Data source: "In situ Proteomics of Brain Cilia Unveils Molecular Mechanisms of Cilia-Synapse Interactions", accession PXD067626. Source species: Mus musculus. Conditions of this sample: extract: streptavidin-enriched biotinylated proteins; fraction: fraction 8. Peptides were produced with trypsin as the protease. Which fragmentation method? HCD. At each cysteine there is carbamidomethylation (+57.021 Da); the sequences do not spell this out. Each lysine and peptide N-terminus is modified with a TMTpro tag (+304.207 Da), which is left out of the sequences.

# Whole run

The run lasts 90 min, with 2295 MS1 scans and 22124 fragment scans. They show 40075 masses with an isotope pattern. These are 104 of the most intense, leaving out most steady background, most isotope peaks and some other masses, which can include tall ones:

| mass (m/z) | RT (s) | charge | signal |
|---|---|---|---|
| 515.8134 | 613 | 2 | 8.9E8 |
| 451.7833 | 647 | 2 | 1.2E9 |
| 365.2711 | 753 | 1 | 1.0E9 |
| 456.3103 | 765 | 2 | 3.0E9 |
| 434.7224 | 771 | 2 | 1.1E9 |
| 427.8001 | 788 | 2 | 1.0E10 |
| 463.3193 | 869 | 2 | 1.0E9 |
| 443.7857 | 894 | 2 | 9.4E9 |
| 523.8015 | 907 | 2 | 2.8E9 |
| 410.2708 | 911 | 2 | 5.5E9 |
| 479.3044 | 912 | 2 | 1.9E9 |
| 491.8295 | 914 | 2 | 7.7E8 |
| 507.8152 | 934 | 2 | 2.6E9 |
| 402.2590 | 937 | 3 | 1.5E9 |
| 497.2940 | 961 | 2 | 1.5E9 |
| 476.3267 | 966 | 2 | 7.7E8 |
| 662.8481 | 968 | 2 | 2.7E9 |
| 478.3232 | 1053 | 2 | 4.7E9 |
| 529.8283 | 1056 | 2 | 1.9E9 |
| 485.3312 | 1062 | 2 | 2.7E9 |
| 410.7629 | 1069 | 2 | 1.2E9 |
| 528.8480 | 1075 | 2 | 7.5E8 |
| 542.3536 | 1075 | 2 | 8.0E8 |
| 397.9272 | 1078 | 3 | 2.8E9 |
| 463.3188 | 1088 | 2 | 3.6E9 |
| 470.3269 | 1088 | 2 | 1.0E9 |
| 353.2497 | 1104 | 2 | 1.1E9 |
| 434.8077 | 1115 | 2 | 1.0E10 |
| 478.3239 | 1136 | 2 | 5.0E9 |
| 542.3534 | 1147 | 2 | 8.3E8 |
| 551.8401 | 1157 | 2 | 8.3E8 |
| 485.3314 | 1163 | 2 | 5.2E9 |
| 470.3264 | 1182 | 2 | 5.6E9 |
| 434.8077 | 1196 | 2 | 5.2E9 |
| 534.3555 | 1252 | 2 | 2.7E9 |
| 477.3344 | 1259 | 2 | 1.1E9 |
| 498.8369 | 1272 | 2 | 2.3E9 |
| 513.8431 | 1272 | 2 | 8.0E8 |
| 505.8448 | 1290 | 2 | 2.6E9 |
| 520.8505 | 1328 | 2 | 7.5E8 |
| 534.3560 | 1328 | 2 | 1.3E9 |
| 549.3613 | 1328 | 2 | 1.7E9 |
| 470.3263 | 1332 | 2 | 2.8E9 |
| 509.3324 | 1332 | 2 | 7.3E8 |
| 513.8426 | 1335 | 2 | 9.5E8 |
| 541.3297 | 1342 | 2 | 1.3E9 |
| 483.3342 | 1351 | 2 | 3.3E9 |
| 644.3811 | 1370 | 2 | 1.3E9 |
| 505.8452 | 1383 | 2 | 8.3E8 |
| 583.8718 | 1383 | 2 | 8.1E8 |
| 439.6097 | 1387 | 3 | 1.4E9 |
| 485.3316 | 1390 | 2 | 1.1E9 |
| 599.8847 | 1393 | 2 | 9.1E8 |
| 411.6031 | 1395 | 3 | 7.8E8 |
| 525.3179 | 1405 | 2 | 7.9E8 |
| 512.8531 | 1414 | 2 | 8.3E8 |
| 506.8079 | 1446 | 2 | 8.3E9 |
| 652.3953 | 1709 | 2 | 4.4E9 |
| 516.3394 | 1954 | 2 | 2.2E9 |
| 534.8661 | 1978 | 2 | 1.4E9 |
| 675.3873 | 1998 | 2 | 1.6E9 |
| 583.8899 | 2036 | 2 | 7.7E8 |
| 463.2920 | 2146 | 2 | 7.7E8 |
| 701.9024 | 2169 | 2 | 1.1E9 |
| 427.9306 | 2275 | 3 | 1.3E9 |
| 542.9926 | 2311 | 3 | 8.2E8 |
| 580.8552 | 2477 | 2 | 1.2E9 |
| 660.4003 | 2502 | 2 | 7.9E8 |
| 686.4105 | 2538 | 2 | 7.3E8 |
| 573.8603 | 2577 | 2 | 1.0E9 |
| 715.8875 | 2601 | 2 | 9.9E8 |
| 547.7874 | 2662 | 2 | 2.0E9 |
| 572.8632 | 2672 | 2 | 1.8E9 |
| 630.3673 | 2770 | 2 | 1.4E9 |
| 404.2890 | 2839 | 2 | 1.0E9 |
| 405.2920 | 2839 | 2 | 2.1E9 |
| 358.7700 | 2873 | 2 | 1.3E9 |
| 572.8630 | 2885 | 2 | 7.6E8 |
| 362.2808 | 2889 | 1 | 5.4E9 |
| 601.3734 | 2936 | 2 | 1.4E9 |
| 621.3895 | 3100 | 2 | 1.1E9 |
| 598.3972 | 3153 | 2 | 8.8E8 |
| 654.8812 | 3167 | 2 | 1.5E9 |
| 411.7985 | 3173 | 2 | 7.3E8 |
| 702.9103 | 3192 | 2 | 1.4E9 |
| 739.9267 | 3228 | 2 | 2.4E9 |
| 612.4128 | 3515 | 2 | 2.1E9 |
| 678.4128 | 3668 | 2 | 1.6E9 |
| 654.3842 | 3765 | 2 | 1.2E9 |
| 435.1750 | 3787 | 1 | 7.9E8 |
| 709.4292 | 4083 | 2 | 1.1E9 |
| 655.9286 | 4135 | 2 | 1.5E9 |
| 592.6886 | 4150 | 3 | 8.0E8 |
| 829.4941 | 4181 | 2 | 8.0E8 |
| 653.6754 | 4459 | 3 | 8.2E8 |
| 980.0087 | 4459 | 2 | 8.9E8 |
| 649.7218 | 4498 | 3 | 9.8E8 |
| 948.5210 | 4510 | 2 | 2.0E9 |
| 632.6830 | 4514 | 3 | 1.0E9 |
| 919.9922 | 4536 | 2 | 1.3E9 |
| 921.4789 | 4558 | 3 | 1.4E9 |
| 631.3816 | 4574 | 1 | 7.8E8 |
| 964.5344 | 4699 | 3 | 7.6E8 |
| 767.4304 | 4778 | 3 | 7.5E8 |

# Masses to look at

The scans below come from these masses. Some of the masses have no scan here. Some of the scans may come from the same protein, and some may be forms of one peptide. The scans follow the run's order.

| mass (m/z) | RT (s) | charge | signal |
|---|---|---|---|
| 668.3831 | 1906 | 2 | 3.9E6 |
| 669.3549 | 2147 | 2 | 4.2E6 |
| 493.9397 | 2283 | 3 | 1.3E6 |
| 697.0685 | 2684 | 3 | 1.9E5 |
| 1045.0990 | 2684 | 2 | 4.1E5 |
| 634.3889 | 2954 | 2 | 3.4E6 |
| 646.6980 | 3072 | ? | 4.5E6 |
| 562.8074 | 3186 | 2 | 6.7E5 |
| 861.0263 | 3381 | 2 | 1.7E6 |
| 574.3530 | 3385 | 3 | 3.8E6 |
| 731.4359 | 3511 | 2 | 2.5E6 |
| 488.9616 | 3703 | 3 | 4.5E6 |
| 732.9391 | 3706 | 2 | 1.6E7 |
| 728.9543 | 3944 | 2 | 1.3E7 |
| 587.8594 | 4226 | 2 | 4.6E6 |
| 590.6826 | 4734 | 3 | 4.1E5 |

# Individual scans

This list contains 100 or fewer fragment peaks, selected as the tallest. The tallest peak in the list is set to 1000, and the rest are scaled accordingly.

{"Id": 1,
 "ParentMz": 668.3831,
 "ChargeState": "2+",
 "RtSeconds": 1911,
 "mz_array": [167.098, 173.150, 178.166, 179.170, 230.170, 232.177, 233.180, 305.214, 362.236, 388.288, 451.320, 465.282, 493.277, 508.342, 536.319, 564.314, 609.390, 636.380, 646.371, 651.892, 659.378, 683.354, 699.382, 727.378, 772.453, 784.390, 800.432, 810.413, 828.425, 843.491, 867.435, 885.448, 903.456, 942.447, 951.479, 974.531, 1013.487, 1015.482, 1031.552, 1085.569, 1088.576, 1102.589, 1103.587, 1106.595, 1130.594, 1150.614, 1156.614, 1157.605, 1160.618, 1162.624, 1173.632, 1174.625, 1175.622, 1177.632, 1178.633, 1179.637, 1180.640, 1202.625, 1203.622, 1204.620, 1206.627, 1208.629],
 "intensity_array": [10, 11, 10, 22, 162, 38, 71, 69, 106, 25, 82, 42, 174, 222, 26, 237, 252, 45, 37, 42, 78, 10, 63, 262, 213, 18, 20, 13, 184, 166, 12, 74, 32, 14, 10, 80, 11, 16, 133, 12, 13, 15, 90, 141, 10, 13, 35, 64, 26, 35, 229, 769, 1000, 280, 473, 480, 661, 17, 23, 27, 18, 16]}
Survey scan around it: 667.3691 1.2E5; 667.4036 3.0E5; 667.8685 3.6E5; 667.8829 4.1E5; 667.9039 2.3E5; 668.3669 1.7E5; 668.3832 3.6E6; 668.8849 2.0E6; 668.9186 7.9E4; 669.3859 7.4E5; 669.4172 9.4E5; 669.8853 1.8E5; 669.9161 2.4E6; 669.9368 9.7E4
ID: GMAYTGK 99%
From: Transketolase (Tkt, P40142) (or a close relative)
Matched peaks:
305.214: intact tag
362.236: b1
451.320: y1
465.282: a2
493.277: b2
508.342: y2
536.319: a3
564.314: b3
609.390: y3
659.378: parent-H2O++
699.382: a4
727.378: b4
772.453: y4
800.432: a5
810.413: b5-H2O
828.425: b5
843.491: y5
867.435: b6-H2O
885.448: b6
974.531: y6

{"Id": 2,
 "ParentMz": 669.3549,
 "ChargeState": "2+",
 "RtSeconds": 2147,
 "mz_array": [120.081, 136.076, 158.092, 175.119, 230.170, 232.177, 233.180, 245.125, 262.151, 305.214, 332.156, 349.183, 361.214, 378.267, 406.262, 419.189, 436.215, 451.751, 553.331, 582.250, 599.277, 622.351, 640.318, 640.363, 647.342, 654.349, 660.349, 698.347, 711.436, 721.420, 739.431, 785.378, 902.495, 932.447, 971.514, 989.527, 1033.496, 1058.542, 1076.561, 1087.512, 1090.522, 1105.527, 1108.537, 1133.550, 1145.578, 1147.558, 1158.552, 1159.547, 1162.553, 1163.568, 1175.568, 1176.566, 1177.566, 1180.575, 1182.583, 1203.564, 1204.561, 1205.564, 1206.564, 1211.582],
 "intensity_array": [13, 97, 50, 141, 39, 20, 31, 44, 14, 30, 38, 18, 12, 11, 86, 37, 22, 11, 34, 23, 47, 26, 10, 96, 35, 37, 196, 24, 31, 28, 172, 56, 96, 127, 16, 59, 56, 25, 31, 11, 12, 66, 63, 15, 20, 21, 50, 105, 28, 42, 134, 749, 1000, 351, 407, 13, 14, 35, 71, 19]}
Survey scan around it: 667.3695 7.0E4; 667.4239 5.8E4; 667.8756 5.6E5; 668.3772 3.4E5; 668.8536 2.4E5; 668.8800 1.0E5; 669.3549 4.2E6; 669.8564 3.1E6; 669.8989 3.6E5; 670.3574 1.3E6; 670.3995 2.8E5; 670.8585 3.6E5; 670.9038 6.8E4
ID: TFSVYSSSR 99%
From: Vacuolar protein sorting-associated protein 51 homolog (Vps51, Q3UVL4)
Matched peaks:
120.081: Imm-F
136.076: Imm-Y
158.092: y1-NH3
175.119: y1
245.125: y2-NH3
262.151: y2
305.214: intact tag
332.156: y3-NH3
349.183: y3
378.267: a1
406.262: b1
419.189: y4-NH3
436.215: y4
553.331: b2
582.250: y5-NH3
599.277: y5
622.351: b3-H2O
640.363: b3
660.349: parent-H2O++
698.347: y6
711.436: a4
721.420: b4-H2O
739.431: b4
785.378: y7
902.495: b5
932.447: y8
971.514: b6-H2O
989.527: b6
1058.542: b7-H2O
1076.561: b7
1145.578: b8-H2O

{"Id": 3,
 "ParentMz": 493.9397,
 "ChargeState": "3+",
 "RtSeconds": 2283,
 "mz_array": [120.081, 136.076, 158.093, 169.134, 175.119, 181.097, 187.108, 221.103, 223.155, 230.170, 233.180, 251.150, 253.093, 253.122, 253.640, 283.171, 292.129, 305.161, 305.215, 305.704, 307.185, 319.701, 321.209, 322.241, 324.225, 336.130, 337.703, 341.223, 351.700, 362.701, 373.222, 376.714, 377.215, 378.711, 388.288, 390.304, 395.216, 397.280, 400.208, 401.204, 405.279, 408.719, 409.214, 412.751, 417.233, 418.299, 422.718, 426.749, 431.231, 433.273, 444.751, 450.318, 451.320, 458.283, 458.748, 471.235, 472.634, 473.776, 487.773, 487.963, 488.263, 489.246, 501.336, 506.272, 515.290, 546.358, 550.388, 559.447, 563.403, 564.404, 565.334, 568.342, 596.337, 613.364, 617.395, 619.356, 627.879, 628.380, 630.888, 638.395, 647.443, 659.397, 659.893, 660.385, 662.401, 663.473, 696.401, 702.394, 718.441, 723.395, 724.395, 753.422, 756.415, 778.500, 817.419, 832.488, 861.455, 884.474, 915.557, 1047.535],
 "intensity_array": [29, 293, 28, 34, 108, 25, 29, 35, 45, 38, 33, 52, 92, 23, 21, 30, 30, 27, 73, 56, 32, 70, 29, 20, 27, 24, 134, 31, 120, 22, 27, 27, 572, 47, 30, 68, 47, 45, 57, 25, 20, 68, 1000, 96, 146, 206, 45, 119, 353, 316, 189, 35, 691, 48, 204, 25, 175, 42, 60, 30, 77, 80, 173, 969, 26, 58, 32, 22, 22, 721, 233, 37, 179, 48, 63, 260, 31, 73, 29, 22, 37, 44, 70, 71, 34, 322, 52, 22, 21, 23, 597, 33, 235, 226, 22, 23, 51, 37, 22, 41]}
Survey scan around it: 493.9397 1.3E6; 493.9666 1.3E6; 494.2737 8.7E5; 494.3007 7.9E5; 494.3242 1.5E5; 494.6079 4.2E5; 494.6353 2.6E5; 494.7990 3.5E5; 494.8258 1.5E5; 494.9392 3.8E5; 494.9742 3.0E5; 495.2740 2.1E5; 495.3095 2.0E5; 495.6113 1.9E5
ID: QYQHLPSFR 99%
From: Vacuolar protein sorting-associated protein 51 homolog (Vps51, Q3UVL4)
Matched peaks:
120.081: Imm-F
136.076: Imm-Y
158.093: y1-NH3
175.119: y1
223.155: int HL-CO
251.150: int HL
253.640: y4++
292.129: int YQ
305.161: y2-NH3
305.215: intact tag
378.711: y6++
405.279: a1
422.718: b4-NH3++
431.231: b4++
433.273: b1
487.773: b5++
488.263: parent-NH3+++
489.246: y4-NH3
506.272: y4
568.342: a2
596.337: b2
619.356: y5
696.401: a3
724.395: b3
756.415: y6
861.455: b4
884.474: y7
1047.535: y8

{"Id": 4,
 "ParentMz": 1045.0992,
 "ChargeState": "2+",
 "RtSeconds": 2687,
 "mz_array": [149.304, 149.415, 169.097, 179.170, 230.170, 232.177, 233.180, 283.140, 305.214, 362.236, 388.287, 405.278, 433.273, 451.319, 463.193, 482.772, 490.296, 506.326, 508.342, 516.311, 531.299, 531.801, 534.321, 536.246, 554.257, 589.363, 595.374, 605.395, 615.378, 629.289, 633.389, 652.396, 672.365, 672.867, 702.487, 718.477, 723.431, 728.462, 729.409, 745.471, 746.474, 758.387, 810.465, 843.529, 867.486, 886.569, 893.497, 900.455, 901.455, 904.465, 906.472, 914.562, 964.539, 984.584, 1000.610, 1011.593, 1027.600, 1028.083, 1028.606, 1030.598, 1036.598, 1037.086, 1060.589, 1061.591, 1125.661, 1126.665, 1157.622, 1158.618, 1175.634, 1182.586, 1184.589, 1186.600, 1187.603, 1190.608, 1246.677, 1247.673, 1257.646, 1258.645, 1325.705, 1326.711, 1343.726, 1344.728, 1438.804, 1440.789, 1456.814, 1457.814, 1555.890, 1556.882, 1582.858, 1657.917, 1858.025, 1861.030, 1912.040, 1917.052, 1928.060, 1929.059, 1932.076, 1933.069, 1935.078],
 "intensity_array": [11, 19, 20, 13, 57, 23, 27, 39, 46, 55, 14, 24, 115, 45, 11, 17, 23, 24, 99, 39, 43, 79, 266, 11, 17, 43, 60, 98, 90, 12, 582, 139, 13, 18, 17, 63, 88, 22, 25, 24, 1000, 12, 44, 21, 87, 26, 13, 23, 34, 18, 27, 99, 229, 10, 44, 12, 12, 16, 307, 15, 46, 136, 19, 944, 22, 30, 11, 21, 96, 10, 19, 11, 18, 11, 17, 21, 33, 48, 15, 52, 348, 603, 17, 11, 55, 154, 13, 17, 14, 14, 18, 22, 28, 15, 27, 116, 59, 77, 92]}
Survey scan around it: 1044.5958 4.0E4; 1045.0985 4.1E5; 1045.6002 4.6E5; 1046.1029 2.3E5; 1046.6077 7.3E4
ID: GATVLPANPPGSAGSGK 99%
From: Oxysterol-binding protein 1 (Osbp, Q3B7Z2)
Matched peaks:
169.097: int PA
283.140: int PAN
305.214: intact tag
362.236: b1
405.278: a2
433.273: b2
451.319: y1
482.772: y8++
506.326: a3
508.342: y2
516.311: b3-H2O
531.299: y9++
534.321: b3
595.374: y3
605.395: a4
615.378: b4-H2O
633.389: b4
652.396: y4
672.365: y12++
672.867: y12++ iso1
718.477: a5
723.431: y5
728.462: b5-H2O
746.474: b5
810.465: y6
843.529: b6
867.486: y7
886.569: a7
914.562: b7
964.539: y8
1000.610: a8
1028.606: b8
1061.591: y9
1125.661: b9
1126.665: b9 iso1
1157.622: y10-H2O
1158.618: y10-NH3
1175.634: y10
1246.677: y11
1247.673: y11 iso1
1325.705: y12-H2O
1343.726: y12
1438.804: y13-H2O
1456.814: y13
1555.890: y14
1556.882: y14 iso1

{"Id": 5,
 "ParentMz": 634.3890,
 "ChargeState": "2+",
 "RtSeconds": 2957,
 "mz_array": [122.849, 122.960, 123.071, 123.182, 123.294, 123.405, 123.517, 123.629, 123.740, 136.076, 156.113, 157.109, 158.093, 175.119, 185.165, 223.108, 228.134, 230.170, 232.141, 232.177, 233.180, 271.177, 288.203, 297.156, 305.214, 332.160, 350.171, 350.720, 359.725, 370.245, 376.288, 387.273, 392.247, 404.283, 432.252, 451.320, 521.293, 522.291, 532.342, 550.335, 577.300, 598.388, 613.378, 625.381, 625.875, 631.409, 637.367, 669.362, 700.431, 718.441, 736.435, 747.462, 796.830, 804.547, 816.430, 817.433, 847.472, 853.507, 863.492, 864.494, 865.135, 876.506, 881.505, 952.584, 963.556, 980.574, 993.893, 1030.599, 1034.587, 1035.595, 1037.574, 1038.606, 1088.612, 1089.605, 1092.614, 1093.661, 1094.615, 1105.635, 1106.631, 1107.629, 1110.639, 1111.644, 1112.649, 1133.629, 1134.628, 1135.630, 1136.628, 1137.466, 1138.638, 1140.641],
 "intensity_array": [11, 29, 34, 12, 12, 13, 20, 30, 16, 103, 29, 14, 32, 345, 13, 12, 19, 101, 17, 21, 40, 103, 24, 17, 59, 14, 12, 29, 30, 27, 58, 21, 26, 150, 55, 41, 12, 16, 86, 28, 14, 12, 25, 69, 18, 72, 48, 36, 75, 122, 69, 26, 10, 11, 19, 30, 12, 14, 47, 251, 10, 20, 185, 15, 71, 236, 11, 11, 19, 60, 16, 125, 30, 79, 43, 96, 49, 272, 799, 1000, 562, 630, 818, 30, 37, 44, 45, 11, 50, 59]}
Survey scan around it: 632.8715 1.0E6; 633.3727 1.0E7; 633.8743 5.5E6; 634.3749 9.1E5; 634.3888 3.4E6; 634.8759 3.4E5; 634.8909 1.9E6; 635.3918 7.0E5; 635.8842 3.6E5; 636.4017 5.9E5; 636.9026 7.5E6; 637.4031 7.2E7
ID: VQVSYVIR 99%
From: WD repeat-containing protein 48 (Wdr48, Q8BH57)
Matched peaks:
136.076: Imm-Y
157.109: y1-H2O
158.093: y1-NH3
175.119: y1
271.177: y2-NH3
288.203: y2
305.214: intact tag
332.160: int VSY-H2O
350.171: int VSY
370.245: y3-NH3
376.288: a1
387.273: y3
404.283: b1
532.342: b2
550.335: y4
625.381: parent-H2O++
625.875: parent-NH3++
631.409: b3
637.367: y5
700.431: b4-H2O
718.441: b4
736.435: y6
847.472: y7-NH3
853.507: a5
863.492: b5-H2O
864.494: y7
881.505: b5
952.584: a6
963.556: b6-NH3
980.574: b6
1093.661: b7

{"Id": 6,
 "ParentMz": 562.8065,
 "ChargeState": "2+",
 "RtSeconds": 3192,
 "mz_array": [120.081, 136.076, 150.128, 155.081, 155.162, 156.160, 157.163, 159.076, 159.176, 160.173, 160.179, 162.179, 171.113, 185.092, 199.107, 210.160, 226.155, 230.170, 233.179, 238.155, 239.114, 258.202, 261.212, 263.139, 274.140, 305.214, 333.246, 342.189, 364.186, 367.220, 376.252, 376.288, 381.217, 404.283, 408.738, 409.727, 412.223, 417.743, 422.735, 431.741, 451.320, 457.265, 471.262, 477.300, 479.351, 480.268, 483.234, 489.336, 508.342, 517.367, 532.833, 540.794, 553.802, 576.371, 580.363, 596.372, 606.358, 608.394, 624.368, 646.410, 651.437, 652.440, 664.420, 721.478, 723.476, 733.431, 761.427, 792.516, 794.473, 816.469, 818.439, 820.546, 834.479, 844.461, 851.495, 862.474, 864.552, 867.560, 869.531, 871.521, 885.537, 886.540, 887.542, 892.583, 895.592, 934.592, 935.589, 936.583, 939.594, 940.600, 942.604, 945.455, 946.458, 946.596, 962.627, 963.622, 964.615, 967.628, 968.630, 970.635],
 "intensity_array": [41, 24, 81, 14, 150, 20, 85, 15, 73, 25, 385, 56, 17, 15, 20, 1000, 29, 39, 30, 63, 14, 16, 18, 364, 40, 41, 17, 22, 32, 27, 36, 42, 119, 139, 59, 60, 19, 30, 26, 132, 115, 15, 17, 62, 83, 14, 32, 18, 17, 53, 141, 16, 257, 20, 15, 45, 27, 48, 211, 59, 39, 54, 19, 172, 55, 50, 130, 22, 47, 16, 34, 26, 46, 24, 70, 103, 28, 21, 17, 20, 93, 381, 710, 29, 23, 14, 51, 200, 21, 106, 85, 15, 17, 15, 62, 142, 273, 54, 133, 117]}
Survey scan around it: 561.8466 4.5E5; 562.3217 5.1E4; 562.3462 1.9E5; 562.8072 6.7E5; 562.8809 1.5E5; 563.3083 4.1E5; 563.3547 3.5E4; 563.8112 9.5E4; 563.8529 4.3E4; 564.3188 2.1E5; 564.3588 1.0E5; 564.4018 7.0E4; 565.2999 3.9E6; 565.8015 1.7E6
ID: ATFHTPF 95%
From: Enoyl-CoA delta isomerase 2 (Eci2, Q9WUR2) (or a close relative)
Matched peaks:
120.081: Imm-F
263.139: y2
305.214: intact tag
364.186: y3
376.252: b1
381.217: b4++
422.735: b5-H2O++
431.741: b5++
471.262: b6-H2O++
477.300: b2
480.268: b6++
483.234: y4-H2O
553.802: parent-H2O++
596.372: a3
606.358: b3-H2O
624.368: b3
733.431: a4
761.427: b4
834.479: a5
844.461: b5-H2O
862.474: b5

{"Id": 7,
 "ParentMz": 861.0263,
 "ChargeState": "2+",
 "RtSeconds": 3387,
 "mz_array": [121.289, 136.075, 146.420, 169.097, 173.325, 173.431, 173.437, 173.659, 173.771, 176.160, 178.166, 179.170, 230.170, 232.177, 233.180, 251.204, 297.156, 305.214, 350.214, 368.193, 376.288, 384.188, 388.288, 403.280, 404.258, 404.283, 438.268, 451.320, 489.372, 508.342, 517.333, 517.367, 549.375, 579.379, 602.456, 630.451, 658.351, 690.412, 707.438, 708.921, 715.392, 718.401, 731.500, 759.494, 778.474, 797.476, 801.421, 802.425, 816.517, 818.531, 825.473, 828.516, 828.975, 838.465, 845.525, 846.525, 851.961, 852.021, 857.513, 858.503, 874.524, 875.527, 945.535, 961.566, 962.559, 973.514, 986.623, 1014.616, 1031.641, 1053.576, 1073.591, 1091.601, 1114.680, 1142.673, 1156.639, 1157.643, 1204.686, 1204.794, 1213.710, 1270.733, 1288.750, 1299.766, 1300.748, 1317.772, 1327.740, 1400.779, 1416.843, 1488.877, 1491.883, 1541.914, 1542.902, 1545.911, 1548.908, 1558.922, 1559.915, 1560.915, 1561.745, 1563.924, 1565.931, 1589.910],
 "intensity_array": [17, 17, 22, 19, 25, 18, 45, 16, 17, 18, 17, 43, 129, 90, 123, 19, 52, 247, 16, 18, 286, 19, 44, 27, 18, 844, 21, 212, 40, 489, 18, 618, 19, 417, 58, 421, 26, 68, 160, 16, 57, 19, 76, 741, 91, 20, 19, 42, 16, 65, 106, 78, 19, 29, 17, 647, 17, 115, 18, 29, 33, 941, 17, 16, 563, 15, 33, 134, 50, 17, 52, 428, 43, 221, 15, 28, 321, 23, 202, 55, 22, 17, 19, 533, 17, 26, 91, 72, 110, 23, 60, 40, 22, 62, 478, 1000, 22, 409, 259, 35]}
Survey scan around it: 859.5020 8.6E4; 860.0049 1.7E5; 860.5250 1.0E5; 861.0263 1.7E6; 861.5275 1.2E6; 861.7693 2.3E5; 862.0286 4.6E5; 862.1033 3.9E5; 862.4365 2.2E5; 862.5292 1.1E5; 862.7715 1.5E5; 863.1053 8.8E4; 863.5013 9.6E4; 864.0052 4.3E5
ID: VLLESPAQAGK 99%
From: Histidine--tRNA ligase, mitochondrial (Hars2, Q99KK9)
Matched peaks:
169.097: int PA
297.156: int PAQ
305.214: intact tag
368.193: int PAQA
376.288: a1
384.188: int SPAQ
404.283: b1
438.268: y6++
451.320: y1
489.372: a2
508.342: y2
517.367: b2
579.379: y3
602.456: a3
630.451: b3
690.412: y4-NH3
707.438: y4
731.500: a4
759.494: b4
778.474: y5
818.531: a5
828.516: b5-H2O
846.525: b5
852.021: parent-H2O++
858.503: y6-NH3
875.527: y6
945.535: y7-NH3
962.559: y7
986.623: a7
1014.616: b7
1073.591: y8-H2O
1091.601: y8
1114.680: a8
1142.673: b8
1204.686: y9
1213.710: b9
1270.733: b10
1299.766: y10-H2O
1300.748: y10-NH3
1317.772: y10

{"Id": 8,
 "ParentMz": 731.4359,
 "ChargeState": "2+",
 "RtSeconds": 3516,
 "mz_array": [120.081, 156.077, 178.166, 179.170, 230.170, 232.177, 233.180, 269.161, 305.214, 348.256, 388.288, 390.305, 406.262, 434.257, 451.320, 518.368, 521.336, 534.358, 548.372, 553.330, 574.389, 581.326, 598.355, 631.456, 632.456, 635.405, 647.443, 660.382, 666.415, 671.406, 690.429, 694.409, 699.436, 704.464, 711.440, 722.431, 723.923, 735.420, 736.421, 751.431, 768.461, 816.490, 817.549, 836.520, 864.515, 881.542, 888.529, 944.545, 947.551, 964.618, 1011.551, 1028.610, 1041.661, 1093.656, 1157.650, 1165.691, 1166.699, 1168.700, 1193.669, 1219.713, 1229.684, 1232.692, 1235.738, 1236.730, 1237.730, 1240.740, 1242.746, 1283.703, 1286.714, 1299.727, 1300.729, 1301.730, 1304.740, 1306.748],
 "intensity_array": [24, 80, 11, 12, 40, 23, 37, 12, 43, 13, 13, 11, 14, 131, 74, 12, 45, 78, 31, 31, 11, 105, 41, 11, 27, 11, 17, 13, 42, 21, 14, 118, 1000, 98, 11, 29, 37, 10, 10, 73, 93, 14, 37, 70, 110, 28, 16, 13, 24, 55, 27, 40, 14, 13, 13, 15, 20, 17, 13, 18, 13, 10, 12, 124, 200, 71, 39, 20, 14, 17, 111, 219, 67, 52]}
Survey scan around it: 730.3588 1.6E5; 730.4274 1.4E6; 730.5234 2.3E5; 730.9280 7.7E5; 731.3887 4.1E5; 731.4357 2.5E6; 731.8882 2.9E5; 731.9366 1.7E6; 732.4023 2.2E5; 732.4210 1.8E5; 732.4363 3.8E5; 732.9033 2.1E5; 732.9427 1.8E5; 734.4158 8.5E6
ID: EFIGIM(ox)K 99%
From: Calcium uptake protein 3, mitochondrial (Micu3, Q9CTY5)
Matched peaks:
120.081: Imm-F
305.214: intact tag
406.262: a1
434.257: b1
451.320: y1
534.358: y2-CH4SO
553.330: a2
581.326: b2
598.355: y2
647.443: y3-CH4SO
666.415: a3
694.409: b3
699.436: parent-CH4SO++
704.464: y4-CH4SO
711.440: y3
722.431: parent-H2O++
751.431: b4
768.461: y4
817.549: y5-CH4SO
836.520: a5
864.515: b5
881.542: y5
947.551: b6-CH4SO
964.618: y6-CH4SO
1011.551: b6
1028.610: y6

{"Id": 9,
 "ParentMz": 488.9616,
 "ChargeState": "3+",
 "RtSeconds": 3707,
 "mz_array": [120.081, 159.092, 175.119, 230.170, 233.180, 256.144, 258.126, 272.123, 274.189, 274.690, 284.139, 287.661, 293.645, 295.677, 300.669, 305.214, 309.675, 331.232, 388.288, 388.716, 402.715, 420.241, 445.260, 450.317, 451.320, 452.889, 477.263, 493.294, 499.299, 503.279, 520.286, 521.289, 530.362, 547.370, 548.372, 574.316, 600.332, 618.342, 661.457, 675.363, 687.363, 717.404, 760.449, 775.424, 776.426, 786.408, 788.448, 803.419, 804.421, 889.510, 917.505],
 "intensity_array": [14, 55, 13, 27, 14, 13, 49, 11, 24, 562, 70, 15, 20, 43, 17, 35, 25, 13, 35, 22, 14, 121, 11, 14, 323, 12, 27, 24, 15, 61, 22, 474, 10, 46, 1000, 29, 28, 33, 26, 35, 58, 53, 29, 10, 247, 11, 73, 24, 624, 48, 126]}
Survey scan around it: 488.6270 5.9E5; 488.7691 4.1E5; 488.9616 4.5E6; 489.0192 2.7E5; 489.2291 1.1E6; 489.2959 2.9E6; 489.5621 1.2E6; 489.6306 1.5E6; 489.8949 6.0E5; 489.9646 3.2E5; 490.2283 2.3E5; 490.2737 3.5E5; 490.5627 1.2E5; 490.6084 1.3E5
ID: DTPWLPK 99%
From: Protein-arginine deiminase type-2 (Padi2, Q08642)
Matched peaks:
159.092: Imm-W
256.144: int PW-CO
274.690: y2++
284.139: int PW
305.214: intact tag
331.232: y3++
420.241: b1
451.320: y1
493.294: a2
503.279: b2-H2O
521.289: b2
530.362: y2-H2O
548.372: y2
600.332: b3-H2O
618.342: b3
661.457: y3
776.426: a4
786.408: b4-H2O
804.421: b4
889.510: a5
917.505: b5

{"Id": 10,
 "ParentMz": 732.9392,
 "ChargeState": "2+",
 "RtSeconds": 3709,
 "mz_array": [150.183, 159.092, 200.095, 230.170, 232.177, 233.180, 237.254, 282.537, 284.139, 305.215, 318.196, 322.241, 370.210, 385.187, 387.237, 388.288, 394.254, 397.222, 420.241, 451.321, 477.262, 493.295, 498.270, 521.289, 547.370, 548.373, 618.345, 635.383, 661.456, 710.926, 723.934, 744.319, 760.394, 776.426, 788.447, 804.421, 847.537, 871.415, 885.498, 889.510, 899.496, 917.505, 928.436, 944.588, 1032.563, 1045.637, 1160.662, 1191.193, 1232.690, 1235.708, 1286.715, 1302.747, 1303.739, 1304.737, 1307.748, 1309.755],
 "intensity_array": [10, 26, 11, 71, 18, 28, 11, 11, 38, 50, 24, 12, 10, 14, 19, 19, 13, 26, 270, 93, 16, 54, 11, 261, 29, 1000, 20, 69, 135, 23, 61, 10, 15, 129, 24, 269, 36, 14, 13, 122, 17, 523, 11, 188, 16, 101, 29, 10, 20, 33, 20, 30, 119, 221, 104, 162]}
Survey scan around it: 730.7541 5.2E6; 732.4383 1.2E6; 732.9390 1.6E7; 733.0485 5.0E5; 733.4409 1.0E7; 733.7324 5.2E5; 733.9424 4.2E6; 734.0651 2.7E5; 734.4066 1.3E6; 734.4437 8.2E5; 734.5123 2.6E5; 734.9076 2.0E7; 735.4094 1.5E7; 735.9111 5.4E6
Same neutral mass as scan 9, in a different charge state and at about the same time. Recurring here: that scan's b1, b2, b3, b4, b5, y1, y2 and y3.
ID: DTPWLPK 99%
From: Protein-arginine deiminase type-2 (Padi2, Q08642)
Matched peaks:
159.092: Imm-W
284.139: int PW
305.215: intact tag
385.187: int TPW
397.222: int PWL
420.241: b1
451.321: y1
493.295: a2
498.270: int TPWL
521.289: b2
548.373: y2
618.345: b3
661.456: y3
723.934: parent-H2O++
776.426: a4
804.421: b4
847.537: y4
889.510: a5
899.496: b5-H2O
917.505: b5
944.588: y5
1045.637: y6

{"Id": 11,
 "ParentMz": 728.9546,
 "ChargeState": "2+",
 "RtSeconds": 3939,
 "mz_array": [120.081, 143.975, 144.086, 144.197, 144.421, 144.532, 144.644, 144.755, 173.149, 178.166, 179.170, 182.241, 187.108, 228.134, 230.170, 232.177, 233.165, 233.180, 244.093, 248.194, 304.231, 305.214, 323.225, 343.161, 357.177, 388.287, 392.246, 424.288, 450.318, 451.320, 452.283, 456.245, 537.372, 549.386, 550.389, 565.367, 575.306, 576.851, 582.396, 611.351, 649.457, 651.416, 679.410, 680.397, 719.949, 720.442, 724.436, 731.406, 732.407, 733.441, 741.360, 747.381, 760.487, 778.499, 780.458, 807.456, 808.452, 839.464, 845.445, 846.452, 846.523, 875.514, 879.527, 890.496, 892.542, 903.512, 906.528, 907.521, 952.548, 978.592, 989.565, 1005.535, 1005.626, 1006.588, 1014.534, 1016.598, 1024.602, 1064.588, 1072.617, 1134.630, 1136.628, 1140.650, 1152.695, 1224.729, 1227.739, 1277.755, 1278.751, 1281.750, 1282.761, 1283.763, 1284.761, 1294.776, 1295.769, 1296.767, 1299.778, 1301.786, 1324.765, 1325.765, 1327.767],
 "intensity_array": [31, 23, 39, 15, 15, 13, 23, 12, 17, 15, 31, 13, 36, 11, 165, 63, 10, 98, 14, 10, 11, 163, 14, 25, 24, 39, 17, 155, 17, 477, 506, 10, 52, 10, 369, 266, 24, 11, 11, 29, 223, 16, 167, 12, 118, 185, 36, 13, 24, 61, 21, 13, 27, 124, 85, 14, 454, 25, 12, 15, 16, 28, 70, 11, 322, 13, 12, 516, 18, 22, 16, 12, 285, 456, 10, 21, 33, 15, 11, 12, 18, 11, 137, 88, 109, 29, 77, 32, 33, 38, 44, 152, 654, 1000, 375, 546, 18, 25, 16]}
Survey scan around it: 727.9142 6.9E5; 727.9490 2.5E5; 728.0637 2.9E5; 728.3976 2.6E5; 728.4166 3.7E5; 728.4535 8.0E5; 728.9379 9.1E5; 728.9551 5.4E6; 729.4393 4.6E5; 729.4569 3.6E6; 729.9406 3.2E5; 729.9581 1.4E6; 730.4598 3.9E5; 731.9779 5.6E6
ID: FINEVVK 99%
From: 4-trimethylaminobutyraldehyde dehydrogenase (Aldh9a1, Q9JLJ2)
Matched peaks:
120.081: Imm-F
228.134: int IN
244.093: int NE
305.214: intact tag
343.161: int NEV
357.177: int INE
424.288: a1
451.320: y1
452.283: b1
456.245: int INEV
537.372: a2
550.389: y2
565.367: b2
649.457: y3
651.416: a3
679.410: b3
719.949: parent-H2O++
720.442: parent-NH3++
760.487: y4-H2O
778.499: y4
780.458: a4
808.452: b4
875.514: y5-NH3
879.527: a5
890.496: b5-NH3
892.542: y5
907.521: b5
978.592: a6
989.565: b6-NH3
1005.626: y6
1006.588: b6

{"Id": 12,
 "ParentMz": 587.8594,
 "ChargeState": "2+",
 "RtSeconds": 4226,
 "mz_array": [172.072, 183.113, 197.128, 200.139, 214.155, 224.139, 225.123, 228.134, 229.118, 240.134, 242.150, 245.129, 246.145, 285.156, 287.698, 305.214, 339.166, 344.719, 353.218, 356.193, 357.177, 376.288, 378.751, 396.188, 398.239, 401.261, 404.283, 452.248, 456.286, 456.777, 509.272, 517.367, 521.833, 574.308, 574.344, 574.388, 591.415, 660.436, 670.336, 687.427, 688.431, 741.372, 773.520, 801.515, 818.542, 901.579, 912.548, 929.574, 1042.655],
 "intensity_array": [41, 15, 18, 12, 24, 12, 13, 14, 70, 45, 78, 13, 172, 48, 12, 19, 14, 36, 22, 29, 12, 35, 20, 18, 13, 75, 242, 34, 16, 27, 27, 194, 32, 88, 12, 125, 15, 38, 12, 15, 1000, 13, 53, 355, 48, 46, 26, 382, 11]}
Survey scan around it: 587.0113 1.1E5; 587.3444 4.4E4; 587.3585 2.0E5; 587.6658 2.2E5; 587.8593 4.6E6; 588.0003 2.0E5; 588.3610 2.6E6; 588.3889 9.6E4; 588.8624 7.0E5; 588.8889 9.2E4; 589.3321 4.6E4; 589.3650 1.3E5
ID: VLGNLQLN 99%
From: Exocyst complex component 7 (Exoc7, O35250)
Matched peaks:
172.072: int GN
214.155: int LQ-CO
228.134: y2-H2O
229.118: y2-NH3
242.150: int LQ
246.145: y2
285.156: int LGN
305.214: intact tag
356.193: y3-H2O
357.177: y3-NH3
376.288: a1
398.239: int LGNL
404.283: b1
517.367: b2
574.388: b3
660.436: a4
688.431: b4
773.520: a5
801.515: b5
901.579: a6
912.548: b6-NH3
929.574: b6
1042.655: b7

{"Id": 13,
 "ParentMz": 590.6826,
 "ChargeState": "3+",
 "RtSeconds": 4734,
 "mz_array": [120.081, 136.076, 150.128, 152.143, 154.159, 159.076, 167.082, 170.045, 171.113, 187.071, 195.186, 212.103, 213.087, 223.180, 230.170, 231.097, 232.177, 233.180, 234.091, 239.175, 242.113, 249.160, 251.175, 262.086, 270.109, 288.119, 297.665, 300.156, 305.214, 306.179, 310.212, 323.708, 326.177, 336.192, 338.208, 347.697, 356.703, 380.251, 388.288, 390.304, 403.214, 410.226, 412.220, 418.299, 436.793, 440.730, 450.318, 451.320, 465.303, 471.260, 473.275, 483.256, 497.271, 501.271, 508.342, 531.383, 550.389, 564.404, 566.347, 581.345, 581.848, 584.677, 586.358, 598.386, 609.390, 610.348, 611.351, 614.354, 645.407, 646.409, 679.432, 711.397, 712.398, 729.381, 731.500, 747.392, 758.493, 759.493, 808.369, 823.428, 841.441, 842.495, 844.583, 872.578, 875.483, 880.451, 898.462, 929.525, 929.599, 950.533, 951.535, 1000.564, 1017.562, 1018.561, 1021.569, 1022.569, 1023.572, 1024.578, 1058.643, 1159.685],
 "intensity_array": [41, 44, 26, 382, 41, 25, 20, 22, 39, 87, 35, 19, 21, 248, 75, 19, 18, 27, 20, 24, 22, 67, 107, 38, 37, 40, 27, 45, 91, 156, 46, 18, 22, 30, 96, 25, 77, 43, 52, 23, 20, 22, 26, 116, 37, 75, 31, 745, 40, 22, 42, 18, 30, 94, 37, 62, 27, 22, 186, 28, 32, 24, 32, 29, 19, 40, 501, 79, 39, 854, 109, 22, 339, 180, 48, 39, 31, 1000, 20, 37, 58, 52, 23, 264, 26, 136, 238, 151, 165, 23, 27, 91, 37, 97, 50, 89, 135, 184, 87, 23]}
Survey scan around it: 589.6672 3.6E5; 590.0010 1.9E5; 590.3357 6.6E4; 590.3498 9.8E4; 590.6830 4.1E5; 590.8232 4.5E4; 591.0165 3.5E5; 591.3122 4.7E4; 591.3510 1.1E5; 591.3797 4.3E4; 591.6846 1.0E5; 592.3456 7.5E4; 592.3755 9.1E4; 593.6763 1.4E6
ID: ILDILGETCK 99%
From: Scaffold attachment factor B1 (Safb, D3YXK2) (or a close relative)
Matched peaks:
159.076: int GE-CO
171.113: int LG
187.071: int GE
213.087: int ET-H2O
231.097: int ET
234.091: int TC-CO
262.086: int TC
270.109: int GET-H2O
288.119: int GET
297.665: y2-NH3++
300.156: int LGE
305.214: intact tag
306.179: y2++
347.697: y3-H2O++
356.703: y3++
390.304: a1
412.220: y4-H2O++
418.299: b1
440.730: y5-H2O++
451.320: y1
497.271: y6-H2O++
531.383: b2
584.677: parent-H2O+++
611.351: y2
646.409: b3
712.398: y3
731.500: a4
759.493: b4
823.428: y4-H2O
841.441: y4
844.583: a5
872.578: b5
880.451: y5-H2O
898.462: y5
929.599: b6
1058.643: b7
1159.685: b8

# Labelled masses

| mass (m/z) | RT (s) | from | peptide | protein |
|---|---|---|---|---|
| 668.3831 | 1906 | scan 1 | GMAYTGK | Tkt (or a close relative) |
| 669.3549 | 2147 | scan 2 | TFSVYSSSR | Vps51 |
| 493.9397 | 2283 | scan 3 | QYQHLPSFR | Vps51 |
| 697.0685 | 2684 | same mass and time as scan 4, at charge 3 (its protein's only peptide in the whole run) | GATVLPANPPGSAGSGK | Osbp (rests on one peptide) |
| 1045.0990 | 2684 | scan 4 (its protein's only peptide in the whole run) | GATVLPANPPGSAGSGK | Osbp (rests on one peptide) |
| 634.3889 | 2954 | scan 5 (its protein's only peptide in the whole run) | VQVSYVIR | Wdr48 (rests on one peptide) |
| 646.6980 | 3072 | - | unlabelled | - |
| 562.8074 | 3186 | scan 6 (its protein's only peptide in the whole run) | ATFHTPF | Eci2 (or a close relative) (rests on one peptide) |
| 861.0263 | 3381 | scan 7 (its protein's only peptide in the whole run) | VLLESPAQAGK | Hars2 (rests on one peptide) |
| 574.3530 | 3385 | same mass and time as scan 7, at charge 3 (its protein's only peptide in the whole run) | VLLESPAQAGK | Hars2 (rests on one peptide) |
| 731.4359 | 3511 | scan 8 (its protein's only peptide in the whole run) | EFIGIM(ox)K | Micu3 (rests on one peptide) |
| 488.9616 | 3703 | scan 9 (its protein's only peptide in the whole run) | DTPWLPK | Padi2 (rests on one peptide) |
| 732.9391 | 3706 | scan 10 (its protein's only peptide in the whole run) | DTPWLPK | Padi2 (rests on one peptide) |
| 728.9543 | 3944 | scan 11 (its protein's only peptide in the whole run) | FINEVVK | Aldh9a1 (rests on one peptide) |
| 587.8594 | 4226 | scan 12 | VLGNLQLN | Exoc7 |
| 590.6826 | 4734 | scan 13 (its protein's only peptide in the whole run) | ILDILGETCK | Safb (or a close relative) (rests on one peptide) |

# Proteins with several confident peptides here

- Scans 2 and 3: 2 peptides of Vacuolar protein sorting-associated protein 51 homolog (Vps51, Q3UVL4). These scans cover residues 212-220 and 647-655 of its 782 residues.